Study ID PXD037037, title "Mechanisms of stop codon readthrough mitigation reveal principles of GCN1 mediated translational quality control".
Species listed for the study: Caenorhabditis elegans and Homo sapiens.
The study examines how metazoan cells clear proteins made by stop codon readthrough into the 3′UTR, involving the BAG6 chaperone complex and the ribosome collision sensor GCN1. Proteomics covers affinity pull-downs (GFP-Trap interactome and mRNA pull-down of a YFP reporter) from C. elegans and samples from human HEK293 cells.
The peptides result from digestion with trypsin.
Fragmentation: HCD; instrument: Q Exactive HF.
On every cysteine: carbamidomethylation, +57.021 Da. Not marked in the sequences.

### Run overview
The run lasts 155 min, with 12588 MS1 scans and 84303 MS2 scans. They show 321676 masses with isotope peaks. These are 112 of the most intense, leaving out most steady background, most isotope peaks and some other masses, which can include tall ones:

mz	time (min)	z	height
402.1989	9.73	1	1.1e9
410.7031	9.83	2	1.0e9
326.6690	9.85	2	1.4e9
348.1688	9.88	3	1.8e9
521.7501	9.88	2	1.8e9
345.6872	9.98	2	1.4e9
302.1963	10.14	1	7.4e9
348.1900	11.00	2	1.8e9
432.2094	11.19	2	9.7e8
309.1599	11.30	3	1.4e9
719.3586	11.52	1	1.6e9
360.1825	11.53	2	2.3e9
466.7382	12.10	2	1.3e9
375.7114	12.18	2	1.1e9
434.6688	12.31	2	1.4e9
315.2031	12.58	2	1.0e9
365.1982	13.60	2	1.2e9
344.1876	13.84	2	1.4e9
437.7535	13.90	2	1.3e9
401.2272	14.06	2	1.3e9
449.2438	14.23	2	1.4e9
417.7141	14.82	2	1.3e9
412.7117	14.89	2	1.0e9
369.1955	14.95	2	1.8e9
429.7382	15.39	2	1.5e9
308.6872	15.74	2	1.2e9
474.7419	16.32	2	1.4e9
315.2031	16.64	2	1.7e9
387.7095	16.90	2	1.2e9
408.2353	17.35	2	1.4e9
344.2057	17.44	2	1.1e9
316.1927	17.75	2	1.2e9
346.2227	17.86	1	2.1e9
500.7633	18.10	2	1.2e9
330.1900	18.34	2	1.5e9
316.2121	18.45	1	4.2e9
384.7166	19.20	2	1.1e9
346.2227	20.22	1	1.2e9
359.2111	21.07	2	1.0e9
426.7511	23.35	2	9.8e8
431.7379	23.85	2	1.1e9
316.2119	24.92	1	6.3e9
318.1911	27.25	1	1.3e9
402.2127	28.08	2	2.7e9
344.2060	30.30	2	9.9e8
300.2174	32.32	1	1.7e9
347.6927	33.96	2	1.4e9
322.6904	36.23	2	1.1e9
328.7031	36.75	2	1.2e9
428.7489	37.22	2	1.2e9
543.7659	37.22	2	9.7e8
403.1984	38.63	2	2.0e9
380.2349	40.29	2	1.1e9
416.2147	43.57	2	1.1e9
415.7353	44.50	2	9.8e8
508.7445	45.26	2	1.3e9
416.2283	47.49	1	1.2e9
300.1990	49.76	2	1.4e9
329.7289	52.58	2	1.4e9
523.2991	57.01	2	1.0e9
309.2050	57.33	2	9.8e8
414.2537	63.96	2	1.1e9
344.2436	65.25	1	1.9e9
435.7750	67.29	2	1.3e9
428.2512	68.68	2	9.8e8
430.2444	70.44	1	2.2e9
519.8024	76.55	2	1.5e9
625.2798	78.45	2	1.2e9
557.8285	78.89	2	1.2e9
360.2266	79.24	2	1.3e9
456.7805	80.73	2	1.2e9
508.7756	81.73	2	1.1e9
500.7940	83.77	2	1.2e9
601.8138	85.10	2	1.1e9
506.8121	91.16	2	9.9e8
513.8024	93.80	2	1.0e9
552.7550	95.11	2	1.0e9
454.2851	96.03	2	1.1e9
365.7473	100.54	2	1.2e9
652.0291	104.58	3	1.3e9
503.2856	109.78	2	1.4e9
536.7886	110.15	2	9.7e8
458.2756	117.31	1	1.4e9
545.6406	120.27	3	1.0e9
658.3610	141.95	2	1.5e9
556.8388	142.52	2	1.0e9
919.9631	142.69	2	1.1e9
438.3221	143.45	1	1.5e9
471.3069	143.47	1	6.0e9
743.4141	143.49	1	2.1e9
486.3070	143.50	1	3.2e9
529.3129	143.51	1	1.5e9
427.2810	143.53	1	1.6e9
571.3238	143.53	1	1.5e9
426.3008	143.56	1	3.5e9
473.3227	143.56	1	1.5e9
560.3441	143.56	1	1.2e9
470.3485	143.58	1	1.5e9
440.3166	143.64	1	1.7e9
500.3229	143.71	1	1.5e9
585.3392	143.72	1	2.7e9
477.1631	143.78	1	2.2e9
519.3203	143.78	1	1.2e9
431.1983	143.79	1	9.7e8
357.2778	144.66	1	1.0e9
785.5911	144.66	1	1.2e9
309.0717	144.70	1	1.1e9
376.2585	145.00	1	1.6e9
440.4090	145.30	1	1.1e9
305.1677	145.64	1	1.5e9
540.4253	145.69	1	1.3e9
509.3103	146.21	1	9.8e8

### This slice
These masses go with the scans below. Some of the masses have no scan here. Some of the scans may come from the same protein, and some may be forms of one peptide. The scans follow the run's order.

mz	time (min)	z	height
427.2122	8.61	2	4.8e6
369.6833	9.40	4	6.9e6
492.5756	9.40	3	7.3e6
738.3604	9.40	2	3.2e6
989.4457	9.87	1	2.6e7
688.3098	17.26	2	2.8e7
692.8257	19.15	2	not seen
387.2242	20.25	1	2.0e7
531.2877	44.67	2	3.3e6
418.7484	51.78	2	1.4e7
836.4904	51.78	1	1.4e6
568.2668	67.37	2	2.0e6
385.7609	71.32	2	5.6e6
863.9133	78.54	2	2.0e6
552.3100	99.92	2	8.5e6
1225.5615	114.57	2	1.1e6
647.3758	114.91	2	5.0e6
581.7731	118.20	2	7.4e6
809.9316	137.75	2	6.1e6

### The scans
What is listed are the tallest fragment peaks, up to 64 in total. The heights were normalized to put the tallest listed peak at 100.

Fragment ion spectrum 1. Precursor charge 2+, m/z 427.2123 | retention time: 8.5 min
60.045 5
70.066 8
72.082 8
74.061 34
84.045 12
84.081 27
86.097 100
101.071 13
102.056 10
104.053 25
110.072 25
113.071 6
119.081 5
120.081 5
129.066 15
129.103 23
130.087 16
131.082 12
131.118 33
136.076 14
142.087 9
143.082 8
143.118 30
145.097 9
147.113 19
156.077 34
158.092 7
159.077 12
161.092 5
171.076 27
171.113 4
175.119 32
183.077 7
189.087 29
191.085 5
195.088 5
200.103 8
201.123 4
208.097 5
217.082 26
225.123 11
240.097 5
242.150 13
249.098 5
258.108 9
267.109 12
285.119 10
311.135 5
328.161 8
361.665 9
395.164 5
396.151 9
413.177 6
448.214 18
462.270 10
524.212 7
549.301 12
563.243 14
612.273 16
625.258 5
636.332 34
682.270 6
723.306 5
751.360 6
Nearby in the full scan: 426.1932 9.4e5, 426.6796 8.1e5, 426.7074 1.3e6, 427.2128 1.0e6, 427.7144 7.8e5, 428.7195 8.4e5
Candidates: {"TDSSSSLR via the M+1 peak": 0.90}
Source protein: Glycosyl hydrolase family 63 C-terminal domain-containing protein (CELE_R03E9.2, Q21662)
Peak labels:
60.045,imm. S
74.061,a1
86.097,imm. L/I
158.092,y1-NH3
175.119,y1
189.087,a2
217.082,b2
462.270,y4
549.301,y5
636.332,y6
751.360,y7

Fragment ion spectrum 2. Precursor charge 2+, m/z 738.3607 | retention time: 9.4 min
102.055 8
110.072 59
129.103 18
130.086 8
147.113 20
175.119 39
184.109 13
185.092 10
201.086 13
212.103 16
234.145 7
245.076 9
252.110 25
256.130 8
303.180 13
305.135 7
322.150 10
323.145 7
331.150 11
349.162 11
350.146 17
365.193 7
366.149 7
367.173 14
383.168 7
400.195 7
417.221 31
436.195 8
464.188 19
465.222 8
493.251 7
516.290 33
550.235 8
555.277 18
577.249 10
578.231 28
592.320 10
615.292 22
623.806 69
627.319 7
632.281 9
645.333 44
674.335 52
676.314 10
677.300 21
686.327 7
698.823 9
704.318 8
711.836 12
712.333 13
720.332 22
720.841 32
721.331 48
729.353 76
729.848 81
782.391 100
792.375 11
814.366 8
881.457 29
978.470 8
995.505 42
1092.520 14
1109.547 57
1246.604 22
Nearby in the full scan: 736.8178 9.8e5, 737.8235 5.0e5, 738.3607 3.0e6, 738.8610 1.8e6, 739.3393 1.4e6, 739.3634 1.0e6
Candidates: {"QTHNNVHEVNQR": 0.99}
Source protein: COP9/Signalosome and eIF3 complex-shared subunit 1 (cif-1, Q94261)
Peak labels:
102.055,imm. E
110.072,imm. H
175.119,y1
212.103,b2-H2O
252.110,internal HN
303.180,y2
349.162,b3-H2O
350.146,b3-NH3
367.173,b3
400.195,y3-NH3
417.221,y3
464.188,b4-NH3
465.222,internal HNNV
516.290,y4
555.277,y9^2+
577.249,b5-H2O
578.231,b5-NH3
615.292,y10-NH3^2+
623.806,y10^2+
627.319,y5-H2O
645.333,y5
674.335,y11^2+
676.314,b6-H2O
677.300,b6-NH3
729.353,precursor-H2O^2+
729.848,precursor-NH3^2+
782.391,y6
814.366,b7-NH3
881.457,y7
978.470,y8-NH3
995.505,y8
1092.520,y9-NH3
1109.547,y9
1246.604,y10

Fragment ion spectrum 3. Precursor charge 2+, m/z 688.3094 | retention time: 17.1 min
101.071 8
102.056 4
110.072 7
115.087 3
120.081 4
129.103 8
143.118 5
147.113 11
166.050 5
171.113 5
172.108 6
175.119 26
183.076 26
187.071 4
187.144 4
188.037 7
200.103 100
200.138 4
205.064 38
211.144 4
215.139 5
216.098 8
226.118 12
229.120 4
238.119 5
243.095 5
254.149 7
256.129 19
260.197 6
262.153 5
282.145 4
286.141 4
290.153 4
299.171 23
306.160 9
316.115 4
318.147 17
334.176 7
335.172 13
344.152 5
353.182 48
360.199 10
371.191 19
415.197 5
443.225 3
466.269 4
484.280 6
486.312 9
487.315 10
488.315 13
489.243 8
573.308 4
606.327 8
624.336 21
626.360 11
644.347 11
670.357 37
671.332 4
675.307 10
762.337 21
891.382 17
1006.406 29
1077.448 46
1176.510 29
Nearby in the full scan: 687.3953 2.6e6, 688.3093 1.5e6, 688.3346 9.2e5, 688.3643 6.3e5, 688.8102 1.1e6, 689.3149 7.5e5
Candidates: {"AQVADESGEEGQR": 0.99}
Source protein: ABC transporter domain-containing protein (pmp-1, Q18597)
Peak labels:
101.071,imm. Q
102.056,imm. E
143.118,internal VA-CO
171.113,internal VA
172.108,a2
175.119,y1
183.076,b2-NH3
187.071,internal AD
200.103,b2
282.145,b3-NH3
286.141,internal VAD
299.171,b3
316.115,internal ADE
353.182,b4-NH3
360.199,y3
489.243,y4
675.307,y6
762.337,y7
891.382,y8
1006.406,y9
1077.448,y10
1176.510,y11

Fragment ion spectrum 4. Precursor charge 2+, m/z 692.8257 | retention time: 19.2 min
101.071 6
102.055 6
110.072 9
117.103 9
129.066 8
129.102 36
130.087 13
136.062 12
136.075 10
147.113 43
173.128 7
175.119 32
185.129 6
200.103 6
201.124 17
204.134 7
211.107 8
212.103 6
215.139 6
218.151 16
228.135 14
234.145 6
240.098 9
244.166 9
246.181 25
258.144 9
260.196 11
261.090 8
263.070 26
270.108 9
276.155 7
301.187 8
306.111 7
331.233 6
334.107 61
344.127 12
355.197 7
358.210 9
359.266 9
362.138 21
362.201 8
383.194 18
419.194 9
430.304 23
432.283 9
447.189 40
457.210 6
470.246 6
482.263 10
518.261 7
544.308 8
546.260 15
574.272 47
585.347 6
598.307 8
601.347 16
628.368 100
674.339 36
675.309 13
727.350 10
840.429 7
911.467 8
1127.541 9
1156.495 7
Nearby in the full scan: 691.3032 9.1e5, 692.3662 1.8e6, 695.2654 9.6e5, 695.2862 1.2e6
Candidates: {"EQSEALEQAHSR": 0.90}
Source protein: HoloCentric chromosome binding Protein (hcp-1, O76447)
Peak labels:
101.071,imm. Q
102.055,a1
110.072,imm. H
175.119,y1
240.098,b2-H2O
470.246,y4
598.307,y5
727.350,y6
840.429,y7
911.467,y8
1127.541,y10

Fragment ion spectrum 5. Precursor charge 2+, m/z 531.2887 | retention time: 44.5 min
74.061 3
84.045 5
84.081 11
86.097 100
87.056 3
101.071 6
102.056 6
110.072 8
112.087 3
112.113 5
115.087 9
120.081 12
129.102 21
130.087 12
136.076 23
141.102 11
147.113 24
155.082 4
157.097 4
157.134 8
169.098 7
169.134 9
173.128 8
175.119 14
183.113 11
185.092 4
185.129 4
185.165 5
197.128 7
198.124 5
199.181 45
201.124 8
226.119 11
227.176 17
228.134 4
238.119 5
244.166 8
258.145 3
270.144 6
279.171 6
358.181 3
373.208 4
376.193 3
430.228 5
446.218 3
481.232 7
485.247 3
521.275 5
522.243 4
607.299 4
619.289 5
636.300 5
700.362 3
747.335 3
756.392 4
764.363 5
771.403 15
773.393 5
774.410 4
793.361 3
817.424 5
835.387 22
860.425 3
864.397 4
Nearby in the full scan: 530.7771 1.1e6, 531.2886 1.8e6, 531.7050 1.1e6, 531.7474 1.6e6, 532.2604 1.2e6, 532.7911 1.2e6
Candidates: {"LLAQDNM[Oxidation]IK": 0.99}
Source protein: ABC transporter domain-containing protein (pmp-1, Q18597)
Peak labels:
84.045,imm. Q-NH3
84.081,imm. K-NH3
86.097,imm. L/I
87.056,imm. N
101.071,imm. Q
129.102,y1-H2O
130.087,y1-NH3
147.113,y1
157.134,internal LA-CO
185.129,internal LA
199.181,a2
227.176,b2
521.275,y4
636.300,y5
700.362,y6-CH4SO
747.335,y6-NH3
764.363,y6
771.403,y7-CH4SO

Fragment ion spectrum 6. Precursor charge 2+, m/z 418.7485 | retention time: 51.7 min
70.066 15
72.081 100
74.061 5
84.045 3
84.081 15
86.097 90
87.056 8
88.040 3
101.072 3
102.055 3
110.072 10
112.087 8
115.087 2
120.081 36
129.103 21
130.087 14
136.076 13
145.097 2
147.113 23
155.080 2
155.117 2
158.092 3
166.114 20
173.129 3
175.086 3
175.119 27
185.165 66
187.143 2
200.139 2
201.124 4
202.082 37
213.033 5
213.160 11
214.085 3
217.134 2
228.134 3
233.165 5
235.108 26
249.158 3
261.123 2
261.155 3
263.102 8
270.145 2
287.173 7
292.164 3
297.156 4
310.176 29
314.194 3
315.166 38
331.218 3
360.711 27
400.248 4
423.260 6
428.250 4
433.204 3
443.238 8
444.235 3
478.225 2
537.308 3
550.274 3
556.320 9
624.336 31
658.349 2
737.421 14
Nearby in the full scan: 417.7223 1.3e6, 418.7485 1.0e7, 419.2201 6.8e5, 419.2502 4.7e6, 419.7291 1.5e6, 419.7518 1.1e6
Candidates: {"VLSNLYK": 0.99}
Source protein: COP9/Signalosome and eIF3 complex-shared subunit 1 (cif-1, Q94261)
Peak labels:
72.081,imm. V
84.081,imm. K-NH3
86.097,imm. L/I
87.056,imm. N
129.103,y1-H2O
130.087,y1-NH3
136.076,imm. Y
147.113,y1
173.129,internal LS-CO
185.165,a2
200.139,internal NL-CO
201.124,internal LS
202.082,internal SN
213.160,b2
228.134,internal NL
292.164,y2-H2O
297.156,internal LSN-H2O
310.176,y2
315.166,internal LSN
423.260,y3
428.250,internal LSNL
537.308,y4
624.336,y5
737.421,y6

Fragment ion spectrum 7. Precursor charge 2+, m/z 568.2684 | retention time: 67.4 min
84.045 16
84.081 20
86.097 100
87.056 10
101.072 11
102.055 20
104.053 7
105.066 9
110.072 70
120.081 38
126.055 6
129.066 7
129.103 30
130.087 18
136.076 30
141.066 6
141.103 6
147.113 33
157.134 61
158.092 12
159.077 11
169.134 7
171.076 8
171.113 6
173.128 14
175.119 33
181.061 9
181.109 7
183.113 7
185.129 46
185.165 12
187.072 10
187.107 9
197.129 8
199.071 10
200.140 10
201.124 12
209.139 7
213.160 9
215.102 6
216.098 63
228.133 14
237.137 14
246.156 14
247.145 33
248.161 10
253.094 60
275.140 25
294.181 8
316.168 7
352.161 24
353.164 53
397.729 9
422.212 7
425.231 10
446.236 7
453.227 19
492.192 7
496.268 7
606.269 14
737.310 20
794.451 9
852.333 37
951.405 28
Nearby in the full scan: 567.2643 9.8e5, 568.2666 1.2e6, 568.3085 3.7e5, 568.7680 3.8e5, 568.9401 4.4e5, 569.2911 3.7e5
Candidates: {"ALVDMCAEAR": 0.99}
Source protein: COP9/Signalosome and eIF3 complex-shared subunit 1 (cif-1, Q94261)
Peak labels:
84.045,imm. E-H2O
86.097,imm. L/I
102.055,imm. E
104.053,imm. M
157.134,a2
158.092,y1-NH3
175.119,y1
185.129,b2
246.156,y2
446.236,y4
606.269,y5
737.310,y6
852.333,y7
951.405,y8

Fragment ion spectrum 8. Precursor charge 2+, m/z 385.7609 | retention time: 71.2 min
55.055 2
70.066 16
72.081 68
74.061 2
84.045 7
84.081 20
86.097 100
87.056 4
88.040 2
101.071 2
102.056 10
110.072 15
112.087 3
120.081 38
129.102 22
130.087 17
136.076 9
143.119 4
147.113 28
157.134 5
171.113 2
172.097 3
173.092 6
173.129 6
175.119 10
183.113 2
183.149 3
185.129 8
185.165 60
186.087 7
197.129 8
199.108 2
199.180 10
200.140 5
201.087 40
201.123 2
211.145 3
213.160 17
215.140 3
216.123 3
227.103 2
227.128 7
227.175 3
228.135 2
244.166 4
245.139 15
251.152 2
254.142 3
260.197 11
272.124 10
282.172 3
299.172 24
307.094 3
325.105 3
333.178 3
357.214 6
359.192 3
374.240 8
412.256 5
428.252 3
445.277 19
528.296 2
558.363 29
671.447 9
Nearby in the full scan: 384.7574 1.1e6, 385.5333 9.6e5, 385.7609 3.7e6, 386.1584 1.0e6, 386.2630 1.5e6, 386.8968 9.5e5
Candidates: {"VLIANLK": 0.99}
Source protein: COP9/Signalosome and eIF3 complex-shared subunit 1 (cif-1, Q94261)
Peak labels:
72.081,imm. V
84.081,imm. K-NH3
86.097,imm. L/I
87.056,imm. N
129.102,y1-H2O
130.087,y1-NH3
147.113,y1
157.134,internal IA-CO
185.129,internal IA
185.165,a2
186.087,internal AN
199.180,internal LI-CO
200.140,internal NL-CO
213.160,b2
227.175,internal LI
228.135,internal NL
260.197,y2
299.172,internal IAN
357.214,y3-NH3
374.240,y3
412.256,internal LIAN
428.252,y4-NH3
445.277,y4
558.363,y5
671.447,y6

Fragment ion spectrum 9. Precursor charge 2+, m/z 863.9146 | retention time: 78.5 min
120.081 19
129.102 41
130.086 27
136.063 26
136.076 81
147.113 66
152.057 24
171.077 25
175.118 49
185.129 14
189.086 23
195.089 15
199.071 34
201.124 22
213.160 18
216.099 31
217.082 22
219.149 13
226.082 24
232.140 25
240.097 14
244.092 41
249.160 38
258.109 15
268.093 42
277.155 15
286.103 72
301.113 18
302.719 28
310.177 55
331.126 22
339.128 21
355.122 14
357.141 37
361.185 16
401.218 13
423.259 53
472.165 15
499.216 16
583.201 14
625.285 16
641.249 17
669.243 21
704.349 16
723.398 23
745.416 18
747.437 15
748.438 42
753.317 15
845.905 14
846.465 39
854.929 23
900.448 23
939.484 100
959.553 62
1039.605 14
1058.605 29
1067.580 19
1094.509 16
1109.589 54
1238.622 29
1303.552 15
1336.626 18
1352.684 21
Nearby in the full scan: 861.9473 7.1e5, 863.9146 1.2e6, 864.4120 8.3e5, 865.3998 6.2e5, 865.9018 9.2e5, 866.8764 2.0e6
Candidates: {"DTSANEGISENSVIYK": 0.99}
Source protein: MFS domain-containing protein (hrg-14, H9G2Z4)
Peak labels:
129.102,y1-H2O
130.086,y1-NH3
136.076,imm. Y
147.113,y1
189.086,a2
199.071,b2-H2O
217.082,b2
286.103,b3-H2O
301.113,internal NEG
310.177,y2
331.126,internal SEN
357.141,b4-H2O
423.259,y3
472.165,b5-NH3
723.398,y6
939.484,y8
1109.589,y10
1238.622,y11
1352.684,y12

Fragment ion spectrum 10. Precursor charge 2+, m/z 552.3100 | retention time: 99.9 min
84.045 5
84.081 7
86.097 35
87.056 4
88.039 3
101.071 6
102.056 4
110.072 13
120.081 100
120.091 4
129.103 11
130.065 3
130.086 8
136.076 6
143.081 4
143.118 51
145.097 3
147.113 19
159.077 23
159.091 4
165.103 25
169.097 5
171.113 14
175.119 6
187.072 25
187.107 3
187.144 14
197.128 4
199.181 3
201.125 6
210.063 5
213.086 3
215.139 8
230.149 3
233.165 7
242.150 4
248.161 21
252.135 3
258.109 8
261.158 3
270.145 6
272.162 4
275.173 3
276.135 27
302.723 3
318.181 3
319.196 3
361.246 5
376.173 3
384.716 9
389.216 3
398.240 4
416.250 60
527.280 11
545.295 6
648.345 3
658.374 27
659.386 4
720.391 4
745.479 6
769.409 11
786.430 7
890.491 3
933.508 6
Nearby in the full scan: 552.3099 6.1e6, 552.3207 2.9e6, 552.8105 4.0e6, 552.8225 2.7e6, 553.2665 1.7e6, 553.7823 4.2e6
Candidates: {"GIFQLEPATK": 0.99}
Source protein: Glycosyl hydrolase family 63 C-terminal domain-containing protein (CELE_R03E9.2, Q21662)
Peak labels:
84.045,imm. E-H2O
84.081,imm. K-NH3
86.097,imm. L/I
101.071,imm. Q
102.056,imm. E
120.081,imm. F
129.103,y1-H2O
130.086,y1-NH3
143.118,a2
147.113,y1
169.097,internal PA
171.113,b2
230.149,y2-H2O
233.165,internal IF-CO
242.150,internal QL
248.161,y2
252.135,internal PAT-H2O
261.158,internal IF
270.145,internal PAT
276.135,internal FQ
318.181,b3
319.196,y3
384.716,y7-H2O^2+
389.216,internal IFQ
398.240,y4-H2O
416.250,y4
527.280,y5-H2O
545.295,y5
658.374,y6
769.409,y7-NH3
786.430,y7
933.508,y8

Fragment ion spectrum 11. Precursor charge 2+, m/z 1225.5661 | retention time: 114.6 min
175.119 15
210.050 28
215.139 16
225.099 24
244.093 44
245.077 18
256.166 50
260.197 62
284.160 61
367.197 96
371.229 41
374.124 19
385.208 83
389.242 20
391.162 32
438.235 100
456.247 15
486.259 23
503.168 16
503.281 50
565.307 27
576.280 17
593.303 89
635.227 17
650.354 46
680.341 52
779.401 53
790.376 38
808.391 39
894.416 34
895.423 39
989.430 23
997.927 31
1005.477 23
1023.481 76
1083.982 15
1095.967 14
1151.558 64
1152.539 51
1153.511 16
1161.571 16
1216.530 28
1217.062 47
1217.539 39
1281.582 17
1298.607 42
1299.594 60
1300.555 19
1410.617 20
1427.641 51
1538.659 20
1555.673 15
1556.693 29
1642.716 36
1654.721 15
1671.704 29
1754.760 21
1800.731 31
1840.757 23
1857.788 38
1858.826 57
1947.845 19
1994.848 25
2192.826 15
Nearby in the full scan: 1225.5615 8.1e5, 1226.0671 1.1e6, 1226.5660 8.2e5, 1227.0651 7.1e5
Candidates: {"[Acetyl]-AGITAHSQSQQFEEDEFNEIK": 0.99}
Source protein: Cytochrome c oxidase assembly factor 5 (coa-5, Q9XW18)
Peak labels:
215.139,internal IT
225.099,internal HS
244.093,internal NE
245.077,internal ED
256.166,a3
260.197,y2
284.160,b3
367.197,b4-H2O
371.229,y3-H2O
385.208,b4
389.242,y3
391.162,internal EFN
438.235,b5-H2O
456.247,b5
486.259,y4-NH3
503.281,y4
565.307,a6
576.280,b11^2+
593.303,b6
650.354,y5
680.341,b7
779.401,y6
790.376,b8-H2O
808.391,b8
894.416,y7
895.423,b9
989.430,y16-NH3^2+
997.927,y16^2+
1005.477,b10-H2O
1023.481,b10
1083.982,y18^2+
1095.967,b19^2+
1151.558,b11
1216.530,precursor-H2O^2+
1217.062,precursor-NH3^2+
1281.582,b12-NH3
1298.607,b12
1299.594,y10
1410.617,b13-NH3
1427.641,b13
1538.659,b14-H2O
1555.673,y12
1556.693,b14
1642.716,y13
1654.721,b15-NH3
1671.704,b15
1840.757,y15-NH3
1857.788,y15
1947.845,b17
1994.848,y16

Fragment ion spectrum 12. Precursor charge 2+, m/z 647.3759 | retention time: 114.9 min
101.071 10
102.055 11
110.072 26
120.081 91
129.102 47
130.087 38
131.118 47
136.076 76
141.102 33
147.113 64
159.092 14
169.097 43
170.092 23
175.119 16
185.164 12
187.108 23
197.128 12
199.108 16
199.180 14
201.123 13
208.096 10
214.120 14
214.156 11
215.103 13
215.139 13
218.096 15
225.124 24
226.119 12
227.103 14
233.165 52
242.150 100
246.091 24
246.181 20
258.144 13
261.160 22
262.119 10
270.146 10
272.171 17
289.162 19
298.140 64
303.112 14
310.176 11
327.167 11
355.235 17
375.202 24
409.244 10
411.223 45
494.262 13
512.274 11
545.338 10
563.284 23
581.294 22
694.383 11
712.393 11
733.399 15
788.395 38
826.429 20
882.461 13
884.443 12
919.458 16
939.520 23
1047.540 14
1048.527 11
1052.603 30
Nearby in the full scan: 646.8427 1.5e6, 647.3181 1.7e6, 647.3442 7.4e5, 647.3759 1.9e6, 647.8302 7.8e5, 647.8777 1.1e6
Candidates: {"LQLLNSTLTYK": 0.99}
Source protein: ABC transporter domain-containing protein (pmp-1, Q18597)
Peak labels:
101.071,imm. Q
129.102,y1-H2O
130.087,y1-NH3
136.076,imm. Y
147.113,y1
214.156,a2
225.124,b2-NH3
242.150,b2
310.176,y2
355.235,b3
411.223,y3
694.383,y6-H2O
712.393,y6
826.429,y7
939.520,y8
1052.603,y9

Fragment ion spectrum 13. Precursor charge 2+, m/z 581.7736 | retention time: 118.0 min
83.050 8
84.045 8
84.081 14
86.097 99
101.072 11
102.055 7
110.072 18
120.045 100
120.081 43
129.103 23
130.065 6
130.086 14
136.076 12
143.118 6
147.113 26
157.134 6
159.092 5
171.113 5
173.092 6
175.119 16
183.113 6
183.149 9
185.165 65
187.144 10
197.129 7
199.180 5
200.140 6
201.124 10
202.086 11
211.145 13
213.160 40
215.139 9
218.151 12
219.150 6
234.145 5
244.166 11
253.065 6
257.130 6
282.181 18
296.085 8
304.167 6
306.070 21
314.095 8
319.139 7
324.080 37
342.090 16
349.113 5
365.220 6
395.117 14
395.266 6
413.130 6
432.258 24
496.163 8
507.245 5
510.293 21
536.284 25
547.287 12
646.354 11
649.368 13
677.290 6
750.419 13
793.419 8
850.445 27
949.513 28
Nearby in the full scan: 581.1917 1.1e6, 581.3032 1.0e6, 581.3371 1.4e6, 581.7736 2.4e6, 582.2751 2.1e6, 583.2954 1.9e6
Candidates: unknown
Several fragments fit a peptide of similar m/z: LVVGFVDGSIR (2+), giving y1 175.119, b2 213.160, y4 432.258, y5 547.287, y6 646.354, y7 793.419, y8 850.445, y9 949.513

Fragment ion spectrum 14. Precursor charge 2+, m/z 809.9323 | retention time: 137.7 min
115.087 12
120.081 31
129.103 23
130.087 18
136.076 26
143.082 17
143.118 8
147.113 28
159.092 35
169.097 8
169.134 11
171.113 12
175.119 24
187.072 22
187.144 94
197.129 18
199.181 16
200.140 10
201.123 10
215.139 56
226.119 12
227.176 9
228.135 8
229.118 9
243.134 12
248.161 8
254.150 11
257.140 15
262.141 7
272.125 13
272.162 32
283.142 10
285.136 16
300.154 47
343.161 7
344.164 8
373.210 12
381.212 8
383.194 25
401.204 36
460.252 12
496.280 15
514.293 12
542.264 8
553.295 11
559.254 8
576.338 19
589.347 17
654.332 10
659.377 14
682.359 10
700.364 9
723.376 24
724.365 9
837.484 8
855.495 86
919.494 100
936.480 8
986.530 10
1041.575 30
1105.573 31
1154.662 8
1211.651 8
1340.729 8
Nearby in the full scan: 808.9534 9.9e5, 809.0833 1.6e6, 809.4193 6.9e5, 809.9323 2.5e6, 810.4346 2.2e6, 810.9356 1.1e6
Candidates: {"TLGELWPVM[Oxidation]GGTLTK": 0.99}
Source protein: ABC transporter domain-containing protein (pmp-1, Q18597)
Peak labels:
129.103,y1-H2O
130.087,y1-NH3
143.118,internal LG-CO
147.113,y1
159.092,imm. W
171.113,internal LG
187.072,internal GE
187.144,a2
197.129,b2-H2O
215.139,b2
243.134,internal EL
248.161,y2
254.150,b3-H2O
272.162,b3
300.154,internal LGE
344.164,internal PVM[Oxidation]
373.210,a4
383.194,b4-H2O
401.204,b4
460.252,y9^2+
496.280,b5-H2O
514.293,b5
553.295,y10^2+
559.254,internal PVM[Oxidation]GGT
576.338,y6
659.377,y7-CH4SO
682.359,b6-H2O
700.364,b6
723.376,y7
855.495,y9-CH4SO
919.494,y9
1041.575,y10-CH4SO
1105.573,y10
1154.662,y11-CH4SO
1340.729,y13-CH4SO

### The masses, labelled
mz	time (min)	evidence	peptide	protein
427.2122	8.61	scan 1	TDSSSSLR via the M+1 peak	Glycosyl hydrolase family 63 C-terminal domain-containing protein (Q21662)
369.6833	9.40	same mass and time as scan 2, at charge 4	QTHNNVHEVNQR	cif-1
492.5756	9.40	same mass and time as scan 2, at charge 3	QTHNNVHEVNQR	cif-1
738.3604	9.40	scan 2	QTHNNVHEVNQR	cif-1
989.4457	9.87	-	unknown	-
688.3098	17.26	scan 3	AQVADESGEEGQR	pmp-1
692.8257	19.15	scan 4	EQSEALEQAHSR	hcp-1
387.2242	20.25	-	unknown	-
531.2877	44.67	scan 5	LLAQDNM[Oxidation]IK	pmp-1
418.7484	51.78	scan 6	VLSNLYK	cif-1
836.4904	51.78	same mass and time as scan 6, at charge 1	VLSNLYK	cif-1
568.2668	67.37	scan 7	ALVDMCAEAR	cif-1
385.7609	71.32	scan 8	VLIANLK	cif-1
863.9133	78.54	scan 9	DTSANEGISENSVIYK	hrg-14
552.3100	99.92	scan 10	GIFQLEPATK	Glycosyl hydrolase family 63 C-terminal domain-containing protein (Q21662)
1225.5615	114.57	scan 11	[Acetyl]-AGITAHSQSQQFEEDEFNEIK	coa-5
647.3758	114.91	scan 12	LQLLNSTLTYK	pmp-1
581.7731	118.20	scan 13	unknown	-
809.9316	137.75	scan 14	TLGELWPVM[Oxidation]GGTLTK	pmp-1

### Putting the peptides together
- Scans 1 and 10: 2 peptides of Glycosyl hydrolase family 63 C-terminal domain-containing protein (CELE_R03E9.2, Q21662). These scans cover residues 91-98 and 418-427 of its 619 residues.
- Scans 2, 6, 7 and 8: 4 peptides of COP9/Signalosome and eIF3 complex-shared subunit 1 (cif-1, Q94261). These scans cover residues 113-119, 134-143 and 368-386 of its 390 residues.
- Scans 3, 5, 12 and 14: 4 peptides of ABC transporter domain-containing protein (pmp-1, Q18597). These scans cover residues 7-17, 417-429, 439-447 and 491-505 of its 665 residues.